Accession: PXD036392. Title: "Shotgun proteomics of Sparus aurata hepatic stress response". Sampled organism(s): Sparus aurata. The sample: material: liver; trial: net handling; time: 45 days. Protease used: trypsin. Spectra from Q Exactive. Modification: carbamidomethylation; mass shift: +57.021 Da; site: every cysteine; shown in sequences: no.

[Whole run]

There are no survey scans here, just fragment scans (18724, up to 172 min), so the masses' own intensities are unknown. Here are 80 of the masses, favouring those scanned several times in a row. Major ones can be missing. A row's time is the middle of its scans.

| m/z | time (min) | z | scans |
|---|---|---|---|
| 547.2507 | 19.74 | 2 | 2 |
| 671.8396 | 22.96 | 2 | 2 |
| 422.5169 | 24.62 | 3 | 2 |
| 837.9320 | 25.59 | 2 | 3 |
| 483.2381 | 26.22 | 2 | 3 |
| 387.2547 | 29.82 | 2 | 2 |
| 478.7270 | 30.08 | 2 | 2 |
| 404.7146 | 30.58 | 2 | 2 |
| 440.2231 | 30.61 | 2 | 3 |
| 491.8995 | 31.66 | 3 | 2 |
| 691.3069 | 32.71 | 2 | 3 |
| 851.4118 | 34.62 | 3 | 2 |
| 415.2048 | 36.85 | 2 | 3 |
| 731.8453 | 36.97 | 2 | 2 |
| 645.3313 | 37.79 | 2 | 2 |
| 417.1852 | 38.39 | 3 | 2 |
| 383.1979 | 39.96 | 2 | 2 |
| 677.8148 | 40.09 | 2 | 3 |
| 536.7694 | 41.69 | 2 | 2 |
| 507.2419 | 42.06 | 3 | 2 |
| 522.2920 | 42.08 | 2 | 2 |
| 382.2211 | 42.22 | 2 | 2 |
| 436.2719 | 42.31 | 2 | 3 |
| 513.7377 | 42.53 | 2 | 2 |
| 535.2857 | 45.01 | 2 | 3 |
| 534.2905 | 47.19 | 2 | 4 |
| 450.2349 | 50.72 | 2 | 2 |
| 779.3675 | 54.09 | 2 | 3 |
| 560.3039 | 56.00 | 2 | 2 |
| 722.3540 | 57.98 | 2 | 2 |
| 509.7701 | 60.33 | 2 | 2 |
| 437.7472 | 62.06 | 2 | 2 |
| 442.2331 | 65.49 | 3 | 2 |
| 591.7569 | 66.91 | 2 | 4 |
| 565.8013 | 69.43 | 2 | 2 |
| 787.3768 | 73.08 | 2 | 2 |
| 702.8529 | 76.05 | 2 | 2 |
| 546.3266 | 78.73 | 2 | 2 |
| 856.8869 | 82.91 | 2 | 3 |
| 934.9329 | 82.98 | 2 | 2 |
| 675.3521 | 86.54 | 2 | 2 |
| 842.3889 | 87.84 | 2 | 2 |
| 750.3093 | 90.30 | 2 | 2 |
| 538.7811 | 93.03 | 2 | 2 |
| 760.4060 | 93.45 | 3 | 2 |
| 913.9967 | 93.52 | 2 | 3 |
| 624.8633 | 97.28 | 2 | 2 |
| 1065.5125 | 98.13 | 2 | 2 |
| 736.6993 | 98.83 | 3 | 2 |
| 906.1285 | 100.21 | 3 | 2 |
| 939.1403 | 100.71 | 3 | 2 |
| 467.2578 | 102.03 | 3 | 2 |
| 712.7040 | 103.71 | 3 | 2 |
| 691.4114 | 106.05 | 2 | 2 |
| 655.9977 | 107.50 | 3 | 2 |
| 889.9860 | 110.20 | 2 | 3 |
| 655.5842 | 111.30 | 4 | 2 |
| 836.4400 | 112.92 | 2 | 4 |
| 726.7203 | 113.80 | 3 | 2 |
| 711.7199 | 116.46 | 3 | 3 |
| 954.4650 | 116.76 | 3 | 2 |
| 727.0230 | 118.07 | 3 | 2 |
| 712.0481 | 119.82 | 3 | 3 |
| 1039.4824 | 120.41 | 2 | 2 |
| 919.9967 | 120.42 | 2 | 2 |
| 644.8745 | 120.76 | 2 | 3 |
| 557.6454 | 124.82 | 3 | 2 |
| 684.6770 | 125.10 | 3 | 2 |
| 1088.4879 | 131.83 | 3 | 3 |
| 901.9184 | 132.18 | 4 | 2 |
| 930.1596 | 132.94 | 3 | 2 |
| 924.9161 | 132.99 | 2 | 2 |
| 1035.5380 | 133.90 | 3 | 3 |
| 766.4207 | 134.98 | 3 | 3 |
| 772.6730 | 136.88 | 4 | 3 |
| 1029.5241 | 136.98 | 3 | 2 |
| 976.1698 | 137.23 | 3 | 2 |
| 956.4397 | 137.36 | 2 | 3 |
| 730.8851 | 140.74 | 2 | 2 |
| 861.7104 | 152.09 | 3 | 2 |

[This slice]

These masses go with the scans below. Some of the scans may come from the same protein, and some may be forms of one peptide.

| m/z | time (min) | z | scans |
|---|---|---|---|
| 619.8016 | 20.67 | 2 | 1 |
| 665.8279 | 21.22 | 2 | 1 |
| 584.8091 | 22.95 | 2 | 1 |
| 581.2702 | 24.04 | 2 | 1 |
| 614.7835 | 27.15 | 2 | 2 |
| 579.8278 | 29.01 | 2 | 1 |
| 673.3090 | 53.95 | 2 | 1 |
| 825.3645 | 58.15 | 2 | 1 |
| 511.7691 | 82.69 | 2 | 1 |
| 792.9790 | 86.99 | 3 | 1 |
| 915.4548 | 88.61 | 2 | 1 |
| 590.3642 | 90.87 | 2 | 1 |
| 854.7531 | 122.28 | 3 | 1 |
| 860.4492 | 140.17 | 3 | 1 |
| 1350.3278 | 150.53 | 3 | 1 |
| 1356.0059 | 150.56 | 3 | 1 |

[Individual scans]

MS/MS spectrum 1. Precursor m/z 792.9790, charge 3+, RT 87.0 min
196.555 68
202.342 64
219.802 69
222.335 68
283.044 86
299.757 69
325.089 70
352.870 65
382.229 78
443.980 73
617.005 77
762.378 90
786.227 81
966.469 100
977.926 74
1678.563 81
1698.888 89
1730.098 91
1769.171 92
Top hit: AGCECLNESDDCGFDNCLIK (prob. 60%)
Source protein: Thioredoxin-like 1 (TXNL1, A0A671V7N9), if the peptide is right
Annotation: 966.469 is y8, 762.378 is y6

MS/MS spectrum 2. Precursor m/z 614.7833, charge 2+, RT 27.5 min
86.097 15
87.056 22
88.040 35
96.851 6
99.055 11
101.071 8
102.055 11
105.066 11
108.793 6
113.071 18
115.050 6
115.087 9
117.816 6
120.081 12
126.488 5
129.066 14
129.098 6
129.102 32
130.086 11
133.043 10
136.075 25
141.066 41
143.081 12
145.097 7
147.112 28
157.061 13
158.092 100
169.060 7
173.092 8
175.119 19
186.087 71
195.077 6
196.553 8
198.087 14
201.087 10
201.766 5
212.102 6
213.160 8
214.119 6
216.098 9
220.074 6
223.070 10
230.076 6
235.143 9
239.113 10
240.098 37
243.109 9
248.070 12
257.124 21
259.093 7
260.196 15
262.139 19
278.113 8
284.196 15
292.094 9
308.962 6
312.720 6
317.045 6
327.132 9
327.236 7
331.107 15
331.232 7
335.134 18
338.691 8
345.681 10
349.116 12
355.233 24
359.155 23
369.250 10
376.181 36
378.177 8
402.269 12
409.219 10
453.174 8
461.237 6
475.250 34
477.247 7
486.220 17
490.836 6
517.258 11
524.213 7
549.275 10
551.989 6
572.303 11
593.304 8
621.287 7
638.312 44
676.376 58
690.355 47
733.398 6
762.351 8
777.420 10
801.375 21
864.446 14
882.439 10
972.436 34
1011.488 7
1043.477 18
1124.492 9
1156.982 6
Top hit: NAAGNYYVNDK (prob. 99%)
Source protein: L-glutamate gamma-semialdehyde dehydrogenase (ALDH4A1, A0A671VPN3)
Annotation: 158.092 is a2, 186.087 is b2, 638.312 is y5, 240.098 is b3-NH3, 376.181 is y3, 88.040 is imm D, 475.250 is y4, 972.436 is y8, 129.102 is y1-H2O, 147.112 is y1, 136.075 is imm Y, 359.155 is y3-NH3, 87.056 is a1, 801.375 is y6, 257.124 is b3, 262.139 is y2, 1043.477 is y9, 335.134 is int(GNY), 130.086 is y1-NH3, 239.113 is b3-H2O, 243.109 is int(AGN), 621.287 is y5-NH3, 169.060 is b2-NH3

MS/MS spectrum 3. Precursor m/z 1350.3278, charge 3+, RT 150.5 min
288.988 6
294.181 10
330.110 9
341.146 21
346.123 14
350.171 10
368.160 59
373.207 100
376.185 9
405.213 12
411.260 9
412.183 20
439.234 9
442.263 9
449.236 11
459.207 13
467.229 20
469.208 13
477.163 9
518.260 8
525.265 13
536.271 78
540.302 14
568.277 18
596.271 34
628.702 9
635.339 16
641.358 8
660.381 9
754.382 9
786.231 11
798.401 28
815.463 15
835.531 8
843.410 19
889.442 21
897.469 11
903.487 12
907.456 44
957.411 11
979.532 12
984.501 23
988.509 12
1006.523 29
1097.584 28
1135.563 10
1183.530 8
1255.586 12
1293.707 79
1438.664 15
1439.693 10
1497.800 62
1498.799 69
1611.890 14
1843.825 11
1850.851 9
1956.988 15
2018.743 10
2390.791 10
Top hit: GYFVEPTIVETSDPQDAIMSEEIFGPVLSVYVYPEK (prob. 90%)
Source protein: L-glutamate gamma-semialdehyde dehydrogenase (ALDH4A1, A0A671VPN3)
Annotation: 373.207 is y3, 1293.707 is y11, 536.271 is y4, 1498.799 is y13 13C, 1497.800 is y13, 368.160 is b3, 907.456 is b8, 596.271 is b5, 1006.523 is b9, 798.401 is y6, 1097.584 is y9, 984.501 is y8, 889.442 is b8-H2O, 341.146 is int(DPQ), 412.183 is int(PQDA), 467.229 is b4, 568.277 is a5, 635.339 is y5, 1438.664 is b13, 346.123 is int(SEE), 540.302 is int(PTIVE), 525.265 is int(PQDAI), 459.207 is int(SEEI), 988.509 is b9-H2O, 897.469 is y7, 449.236 is y7(2+), 1135.563 is b10, 350.171 is int(SVY), 477.163 is int(MSEE), 411.260 is int(PTIV), 376.185 is int(FVE), 439.234 is a4, 518.260 is y4-H2O

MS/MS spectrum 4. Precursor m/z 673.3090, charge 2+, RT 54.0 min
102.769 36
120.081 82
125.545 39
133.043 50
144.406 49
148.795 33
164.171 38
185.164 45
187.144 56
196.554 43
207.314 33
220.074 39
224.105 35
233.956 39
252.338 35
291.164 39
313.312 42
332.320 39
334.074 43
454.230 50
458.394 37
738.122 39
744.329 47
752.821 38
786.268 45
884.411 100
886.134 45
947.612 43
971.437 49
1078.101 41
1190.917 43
Top hit: LTCSPDFAYGSK (prob. 90%)
Source protein: peptidylprolyl isomerase (fkbp1aa, A0A671VVH3)
Annotation: 884.411 is y8, 120.081 is imm F, 187.144 is a2, 454.230 is y4, 133.043 is imm C(cam), 971.437 is y9, 291.164 is y3

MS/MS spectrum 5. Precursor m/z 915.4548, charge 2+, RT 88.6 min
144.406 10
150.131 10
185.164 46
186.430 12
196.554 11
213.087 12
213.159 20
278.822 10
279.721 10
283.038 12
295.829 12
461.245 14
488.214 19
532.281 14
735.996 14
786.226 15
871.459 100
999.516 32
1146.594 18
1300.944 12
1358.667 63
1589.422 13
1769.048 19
Top hit: VIGSDPDFQPELAAAGSR (prob. 90%)
Source protein: Thioredoxin-like 1 (TXNL1, A0A671V7N9)
Annotation: 871.459 is y9, 1358.667 is y13, 185.164 is a2, 999.516 is y10, 213.159 is b2, 488.214 is int(PDFQ), 1146.594 is y11, 532.281 is y6, 461.245 is y5, 213.087 is int(DP)

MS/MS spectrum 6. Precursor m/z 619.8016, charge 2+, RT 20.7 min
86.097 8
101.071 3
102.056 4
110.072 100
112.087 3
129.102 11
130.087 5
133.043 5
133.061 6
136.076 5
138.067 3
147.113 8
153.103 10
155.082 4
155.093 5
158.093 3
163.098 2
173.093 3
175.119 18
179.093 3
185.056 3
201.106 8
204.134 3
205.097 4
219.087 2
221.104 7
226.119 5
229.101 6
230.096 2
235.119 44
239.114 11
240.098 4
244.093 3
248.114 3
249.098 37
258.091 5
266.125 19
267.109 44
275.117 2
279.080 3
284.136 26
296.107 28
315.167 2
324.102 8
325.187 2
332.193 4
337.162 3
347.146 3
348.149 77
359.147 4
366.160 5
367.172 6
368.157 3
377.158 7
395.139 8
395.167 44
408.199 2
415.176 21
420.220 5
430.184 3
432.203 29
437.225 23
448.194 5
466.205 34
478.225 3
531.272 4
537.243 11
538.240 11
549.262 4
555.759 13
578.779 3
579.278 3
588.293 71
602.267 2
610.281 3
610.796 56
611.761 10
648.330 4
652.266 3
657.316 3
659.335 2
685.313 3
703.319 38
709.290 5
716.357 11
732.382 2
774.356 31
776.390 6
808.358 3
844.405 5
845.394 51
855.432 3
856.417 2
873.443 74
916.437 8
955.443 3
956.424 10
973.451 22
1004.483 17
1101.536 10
Top hit: HPMPGAVESASR (prob. 99%)
Source protein: Multifunctional protein CAD (CAD, A0A671UBA5)
Annotation: 110.072 is imm H, 348.149 is b3-H2O, 873.443 is y9, 610.796 is p-H2O(2+), 235.119 is b2, 437.225 is y9(2+), 175.119 is y1, 1004.483 is y10, 1101.536 is y11, 776.390 is y8, 420.220 is y4, 366.160 is b3, 226.119 is int(PGA), 549.262 is y5, 648.330 is y6, 102.056 is imm E, 158.093 is y1-NH3, 855.432 is y9-H2O, 112.087 is imm R-NH3, 325.187 is int(PGAV), 856.417 is y9-NH3

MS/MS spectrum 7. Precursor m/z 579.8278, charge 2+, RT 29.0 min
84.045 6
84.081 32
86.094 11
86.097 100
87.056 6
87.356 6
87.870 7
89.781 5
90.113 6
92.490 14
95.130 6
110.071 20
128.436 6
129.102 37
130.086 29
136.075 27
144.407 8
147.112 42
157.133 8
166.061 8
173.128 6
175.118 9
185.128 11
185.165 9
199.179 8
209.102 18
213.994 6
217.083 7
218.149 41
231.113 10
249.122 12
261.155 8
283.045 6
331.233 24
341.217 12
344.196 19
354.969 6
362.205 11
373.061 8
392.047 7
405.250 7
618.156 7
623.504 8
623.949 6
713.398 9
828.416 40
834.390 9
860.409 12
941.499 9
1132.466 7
Top hit: IARGDVTDLAK (prob. 99%)
Source protein: Si:ch211-153b23.5 (si:ch211-153b23.5, A0A671W9C1)
Annotation: 86.097 is imm L/I, 147.112 is y1, 218.149 is y2, 828.416 is b8, 129.102 is y1-H2O, 84.081 is imm K-NH3, 130.086 is y1-NH3, 331.233 is y3, 185.128 is b2, 941.499 is b9, 713.398 is b7, 157.133 is a2, 217.083 is int(TD)

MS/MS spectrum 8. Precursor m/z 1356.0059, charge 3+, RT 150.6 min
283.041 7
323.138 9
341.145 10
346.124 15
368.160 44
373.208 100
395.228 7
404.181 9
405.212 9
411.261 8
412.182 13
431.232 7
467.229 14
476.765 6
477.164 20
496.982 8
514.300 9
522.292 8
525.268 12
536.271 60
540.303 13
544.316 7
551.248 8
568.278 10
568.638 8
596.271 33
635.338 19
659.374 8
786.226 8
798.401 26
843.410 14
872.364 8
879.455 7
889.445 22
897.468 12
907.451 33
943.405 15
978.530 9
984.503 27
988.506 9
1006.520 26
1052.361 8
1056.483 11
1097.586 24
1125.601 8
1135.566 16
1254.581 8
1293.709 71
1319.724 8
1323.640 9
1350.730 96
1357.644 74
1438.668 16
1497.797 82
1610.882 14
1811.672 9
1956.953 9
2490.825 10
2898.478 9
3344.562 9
Top hit: GYFVEPTIVETSDPQDAIM(+15.99)SEEIFGPVLSVYVYPEK at M+1 (prob. 70%); or GYFVEPTIVETSDP(+15.99)QDAIMSEEIFGPVLSVYVYPEK at M+1 (prob. 20%)
Localization is not certain.
Source protein: L-glutamate gamma-semialdehyde dehydrogenase (ALDH4A1, A0A671VPN3)
Annotation (top candidate): 373.208 is y3, 1350.730 is y12, 1497.797 is y13, 1293.709 is y11, 536.271 is y4, 368.160 is b3, 596.271 is b5, 907.451 is b8, 984.503 is y8, 798.401 is y6, 1006.520 is b9, 1097.586 is y9, 889.445 is b8-H2O, 635.338 is y5, 1438.668 is b13, 1135.566 is b10, 346.124 is int(SEE), 1610.882 is y14, 467.229 is b4, 540.303 is int(PTIVE), 412.182 is int(PQDA), 897.468 is y7, 525.268 is int(VYVY), 341.145 is int(DPQ), 568.278 is a5, 978.530 is a9, 1323.640 is b12, 988.506 is b9-H2O, 411.261 is int(PTIV), 659.374 is int(PVLSVY), 879.455 is y7-H2O

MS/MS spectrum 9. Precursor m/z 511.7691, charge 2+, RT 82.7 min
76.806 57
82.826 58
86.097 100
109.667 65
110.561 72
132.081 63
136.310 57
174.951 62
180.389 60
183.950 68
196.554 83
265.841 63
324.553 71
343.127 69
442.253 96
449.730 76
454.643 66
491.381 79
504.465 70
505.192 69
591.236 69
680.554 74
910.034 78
Top hit: RREFMQR (prob. 60%)
Source protein: PDZ domain containing ring finger 4 (PDZRN4, A0A671YDK0), if the peptide is right
Annotation: 442.253 is b3

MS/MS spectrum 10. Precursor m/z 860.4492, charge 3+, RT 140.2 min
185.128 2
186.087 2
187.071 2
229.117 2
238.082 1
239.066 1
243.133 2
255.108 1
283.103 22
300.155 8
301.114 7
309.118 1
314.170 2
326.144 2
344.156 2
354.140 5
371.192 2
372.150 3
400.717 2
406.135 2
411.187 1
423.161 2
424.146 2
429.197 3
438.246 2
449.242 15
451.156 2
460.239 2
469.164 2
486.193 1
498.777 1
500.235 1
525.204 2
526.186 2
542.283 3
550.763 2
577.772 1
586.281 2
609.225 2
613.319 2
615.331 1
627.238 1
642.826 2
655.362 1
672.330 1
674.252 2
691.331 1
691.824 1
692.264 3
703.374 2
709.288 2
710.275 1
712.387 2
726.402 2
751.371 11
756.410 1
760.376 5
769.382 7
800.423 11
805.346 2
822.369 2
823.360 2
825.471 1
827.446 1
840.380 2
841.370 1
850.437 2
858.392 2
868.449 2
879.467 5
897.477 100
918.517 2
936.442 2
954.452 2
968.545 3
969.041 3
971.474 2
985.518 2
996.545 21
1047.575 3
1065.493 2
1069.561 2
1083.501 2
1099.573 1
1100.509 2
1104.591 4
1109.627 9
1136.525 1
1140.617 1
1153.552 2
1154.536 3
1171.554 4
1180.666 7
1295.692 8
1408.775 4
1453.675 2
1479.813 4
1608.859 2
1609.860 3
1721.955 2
Top hit: unassigned

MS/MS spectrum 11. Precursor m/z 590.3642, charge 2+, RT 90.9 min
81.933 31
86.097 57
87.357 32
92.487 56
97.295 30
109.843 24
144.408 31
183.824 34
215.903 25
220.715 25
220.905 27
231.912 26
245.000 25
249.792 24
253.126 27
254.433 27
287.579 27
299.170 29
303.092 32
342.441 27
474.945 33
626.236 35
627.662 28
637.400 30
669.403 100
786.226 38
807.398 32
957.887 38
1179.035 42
Top hit: IANIVPLNGLR (prob. 60%)
Source protein: Cytochrome P450, family 2, subfamily N, polypeptide 13 (LOC115592003, A0A671VYZ4), if the peptide is right
Annotation: 669.403 is y6, 86.097 is imm L/I, 299.170 is b3

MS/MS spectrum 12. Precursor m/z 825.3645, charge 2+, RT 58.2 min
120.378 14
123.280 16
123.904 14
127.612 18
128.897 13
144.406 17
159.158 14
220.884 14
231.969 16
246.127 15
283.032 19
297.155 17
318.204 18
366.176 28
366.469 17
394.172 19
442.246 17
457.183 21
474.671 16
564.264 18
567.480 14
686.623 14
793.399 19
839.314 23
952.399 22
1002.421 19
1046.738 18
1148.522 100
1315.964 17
Top hit: GGNCLPVICDSTNDK (prob. 90%)
Source protein: Dehydrogenase/reductase (SDR family) member 1 (DHRS1, A0A671XF69)
Annotation: 1148.522 is y10, 839.314 is y7, 952.399 is y8, 793.399 is b8-H2O, 564.264 is y5

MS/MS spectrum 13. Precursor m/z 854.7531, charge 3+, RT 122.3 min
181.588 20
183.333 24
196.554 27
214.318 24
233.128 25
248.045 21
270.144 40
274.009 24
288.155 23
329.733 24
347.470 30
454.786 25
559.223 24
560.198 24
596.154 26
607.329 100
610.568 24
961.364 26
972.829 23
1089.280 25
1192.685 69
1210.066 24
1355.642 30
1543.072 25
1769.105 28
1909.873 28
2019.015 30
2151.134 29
Top hit: TSVAPYTTCLINGIYWDPHTPR (prob. 60%)
Source protein: Alpha-aminoadipic semialdehyde synthase, mitochondrial (AASS, A0A671V066), if the peptide is right
Annotation: 607.329 is y5, 270.144 is b3-H2O, 1355.642 is y11, 288.155 is b3

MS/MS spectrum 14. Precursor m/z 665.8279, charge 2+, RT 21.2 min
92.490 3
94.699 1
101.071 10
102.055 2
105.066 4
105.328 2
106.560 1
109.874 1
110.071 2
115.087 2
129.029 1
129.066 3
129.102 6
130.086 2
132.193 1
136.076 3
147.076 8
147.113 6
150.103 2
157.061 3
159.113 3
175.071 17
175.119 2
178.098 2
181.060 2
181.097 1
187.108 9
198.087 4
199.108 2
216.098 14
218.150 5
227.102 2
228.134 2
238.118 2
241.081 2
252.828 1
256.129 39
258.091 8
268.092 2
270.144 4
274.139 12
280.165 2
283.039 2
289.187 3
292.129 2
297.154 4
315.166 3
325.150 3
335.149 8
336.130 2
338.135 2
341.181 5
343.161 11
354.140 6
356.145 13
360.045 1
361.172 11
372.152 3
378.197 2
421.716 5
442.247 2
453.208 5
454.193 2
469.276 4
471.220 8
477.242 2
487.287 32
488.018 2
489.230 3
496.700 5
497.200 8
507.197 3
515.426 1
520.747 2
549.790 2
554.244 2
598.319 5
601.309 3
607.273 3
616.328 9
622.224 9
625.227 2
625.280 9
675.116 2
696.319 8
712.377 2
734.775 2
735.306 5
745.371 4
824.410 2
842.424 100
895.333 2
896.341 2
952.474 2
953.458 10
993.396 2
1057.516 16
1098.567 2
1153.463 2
Top hit: SSVSQPEEPTAAK (prob. 99%)
Source protein: Oxidation resistance protein 1 (OXR1, A0A671VIS8)
Annotation: 842.424 is y8, 256.129 is b3-H2O, 487.287 is y5, 175.071 is b2, 1057.516 is y10, 216.098 is int(SQ), 356.145 is int(PEE), 274.139 is b3, 343.161 is b4-H2O, 361.172 is b4, 953.458 is y9-NH3, 101.071 is imm Q, 187.108 is int(SV), 616.328 is y6, 625.280 is int(PEEPTA), 471.220 is b5-H2O, 147.076 is a2, 129.102 is y1-H2O, 147.113 is y1, 421.716 is y8(2+), 341.181 is int(PTAA), 598.319 is y6-H2O, 218.150 is y2, 745.371 is y7, 270.144 is int(PTA), 198.087 is int(SQ-H2O), 469.276 is y5-H2O, 297.154 is int(VSQ-H2O), 289.187 is y3, 489.230 is b5, 159.113 is int(SV-CO), 315.166 is int(VSQ), 157.061 is b2-H2O, 824.410 is y8-H2O, 102.055 is imm E, 520.747 is y10-NH3(2+), 227.102 is int(PE), 130.086 is y1-NH3, 554.244 is int(PEEPT), 952.474 is y9-H2O, 199.108 is int(PT), 338.135 is int(PEE-H2O), 181.097 is int(PT-H2O)

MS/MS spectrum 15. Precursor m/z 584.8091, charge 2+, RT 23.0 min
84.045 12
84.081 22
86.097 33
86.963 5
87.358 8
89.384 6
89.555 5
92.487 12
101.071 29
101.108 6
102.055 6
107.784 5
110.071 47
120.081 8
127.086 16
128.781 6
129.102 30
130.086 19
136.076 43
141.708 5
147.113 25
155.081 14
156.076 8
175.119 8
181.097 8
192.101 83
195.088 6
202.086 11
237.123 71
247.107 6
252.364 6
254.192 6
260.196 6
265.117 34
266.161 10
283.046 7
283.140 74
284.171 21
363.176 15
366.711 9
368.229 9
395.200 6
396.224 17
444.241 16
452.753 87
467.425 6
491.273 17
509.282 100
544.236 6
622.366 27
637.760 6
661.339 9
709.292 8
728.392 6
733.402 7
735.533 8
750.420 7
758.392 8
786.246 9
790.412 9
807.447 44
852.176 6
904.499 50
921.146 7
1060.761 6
Top hit: YTPGQLPQHK (prob. 99%)
Source protein: Alpha-L-fucosidase (FUCA1, A0A671U477)
Annotation: 509.282 is y4, 452.753 is y8(2+), 283.140 is int(PGQ), 237.123 is a2, 904.499 is y8, 110.071 is imm H, 807.447 is y7, 136.076 is imm Y, 265.117 is b2, 86.097 is imm L/I, 129.102 is y1-H2O, 101.071 is imm Q, 622.366 is y5, 147.113 is y1, 84.081 is imm K-NH3, 284.171 is y2, 130.086 is y1-NH3, 396.224 is int(PGQL), 491.273 is y4-H2O, 444.241 is y8-NH3(2+), 127.086 is int(PG-CO), 363.176 is int(PQH), 155.081 is int(PG), 84.045 is imm Q-NH3, 266.161 is y2-H2O, 790.412 is y7-NH3, 750.420 is y6, 733.402 is y6-NH3, 101.108 is imm K, 247.107 is b2-H2O, 395.200 is y3-NH3

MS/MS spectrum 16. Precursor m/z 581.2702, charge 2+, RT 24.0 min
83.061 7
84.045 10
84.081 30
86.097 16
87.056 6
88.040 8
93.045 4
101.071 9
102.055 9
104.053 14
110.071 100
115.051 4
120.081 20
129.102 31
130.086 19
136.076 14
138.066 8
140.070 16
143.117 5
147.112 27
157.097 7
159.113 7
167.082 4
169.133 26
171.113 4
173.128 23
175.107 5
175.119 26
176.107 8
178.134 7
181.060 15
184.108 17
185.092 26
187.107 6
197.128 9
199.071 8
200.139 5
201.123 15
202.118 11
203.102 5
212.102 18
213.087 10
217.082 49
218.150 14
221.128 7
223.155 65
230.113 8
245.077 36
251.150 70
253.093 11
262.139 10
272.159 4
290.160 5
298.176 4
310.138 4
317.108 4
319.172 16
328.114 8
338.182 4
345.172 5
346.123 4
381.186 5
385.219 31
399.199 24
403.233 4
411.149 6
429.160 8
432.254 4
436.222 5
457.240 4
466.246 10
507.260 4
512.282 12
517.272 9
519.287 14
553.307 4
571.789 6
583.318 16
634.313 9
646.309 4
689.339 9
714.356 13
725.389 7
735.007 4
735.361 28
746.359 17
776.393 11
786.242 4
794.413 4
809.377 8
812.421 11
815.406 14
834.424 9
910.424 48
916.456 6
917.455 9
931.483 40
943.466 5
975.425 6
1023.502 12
Top hit: DETTMALHDK at M+1 (prob. 90%)
Source protein: adenosine kinase (ADK, A0A671YU26)
Annotation: 110.071 is imm H, 217.082 is a2, 245.077 is b2, 129.102 is y1-H2O, 84.081 is imm K-NH3, 147.112 is y1, 399.199 is y3, 130.086 is y1-NH3, 86.097 is imm L/I, 583.318 is y5, 815.406 is y7, 104.053 is imm M, 714.356 is y6, 512.282 is y4, 84.045 is imm E-H2O, 262.139 is y2, 102.055 is imm E, 917.455 is y8 13C, 88.040 is a1, 328.114 is b3-H2O, 429.160 is b4-H2O, 916.456 is y8, 381.186 is y3-H2O, 346.123 is b3
Another precursor seems to contribute: RLDPATASMAK (2+, m/z 580.81): 218.150 is y2, 385.219 is b3, 436.222 is y4, 507.260 is y5, 553.307 is b5, 725.389 is b7, 776.393 is y8, 812.421 is b8, 943.466 is b9

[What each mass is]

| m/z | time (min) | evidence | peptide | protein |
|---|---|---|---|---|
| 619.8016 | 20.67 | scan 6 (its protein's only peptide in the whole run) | HPMPGAVESASR | CAD (rests on one peptide) |
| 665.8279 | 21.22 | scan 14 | SSVSQPEEPTAAK | OXR1 |
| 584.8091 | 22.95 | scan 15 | YTPGQLPQHK | FUCA1 |
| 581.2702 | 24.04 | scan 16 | DETTMALHDK at M+1 | ADK |
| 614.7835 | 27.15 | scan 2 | NAAGNYYVNDK | ALDH4A1 |
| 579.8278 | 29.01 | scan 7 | IARGDVTDLAK | si:ch211-153b23.5 |
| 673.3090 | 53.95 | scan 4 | LTCSPDFAYGSK | fkbp1aa |
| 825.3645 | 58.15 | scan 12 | GGNCLPVICDSTNDK | DHRS1 |
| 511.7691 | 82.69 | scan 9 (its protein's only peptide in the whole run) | RREFMQR (uncertain) | PDZRN4, if the peptide is right (rests on one peptide) |
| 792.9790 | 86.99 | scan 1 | AGCECLNESDDCGFDNCLIK (uncertain) | TXNL1, if the peptide is right |
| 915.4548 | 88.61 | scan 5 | VIGSDPDFQPELAAAGSR | TXNL1 |
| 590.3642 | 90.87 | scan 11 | IANIVPLNGLR (uncertain) | Cytochrome P450, family 2, subfamily N, polypeptide 13 (A0A671VYZ4), if the peptide is right |
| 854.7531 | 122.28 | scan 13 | TSVAPYTTCLINGIYWDPHTPR (uncertain) | AASS, if the peptide is right |
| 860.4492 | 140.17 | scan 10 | unassigned | - |
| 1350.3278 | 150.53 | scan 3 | GYFVEPTIVETSDPQDAIMSEEIFGPVLSVYVYPEK | ALDH4A1 |
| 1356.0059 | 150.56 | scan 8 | GYFVEPTIVETSDPQDAIM(+15.99)SEEIFGPVLSVYVYPEK at M+1 (site uncertain) | ALDH4A1 |

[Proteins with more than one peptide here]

- Scans 2, 3 and 8: 2 peptides of L-glutamate gamma-semialdehyde dehydrogenase (ALDH4A1, A0A671VPN3). These scans cover residues 207-242 and 280-290 of its 344 residues.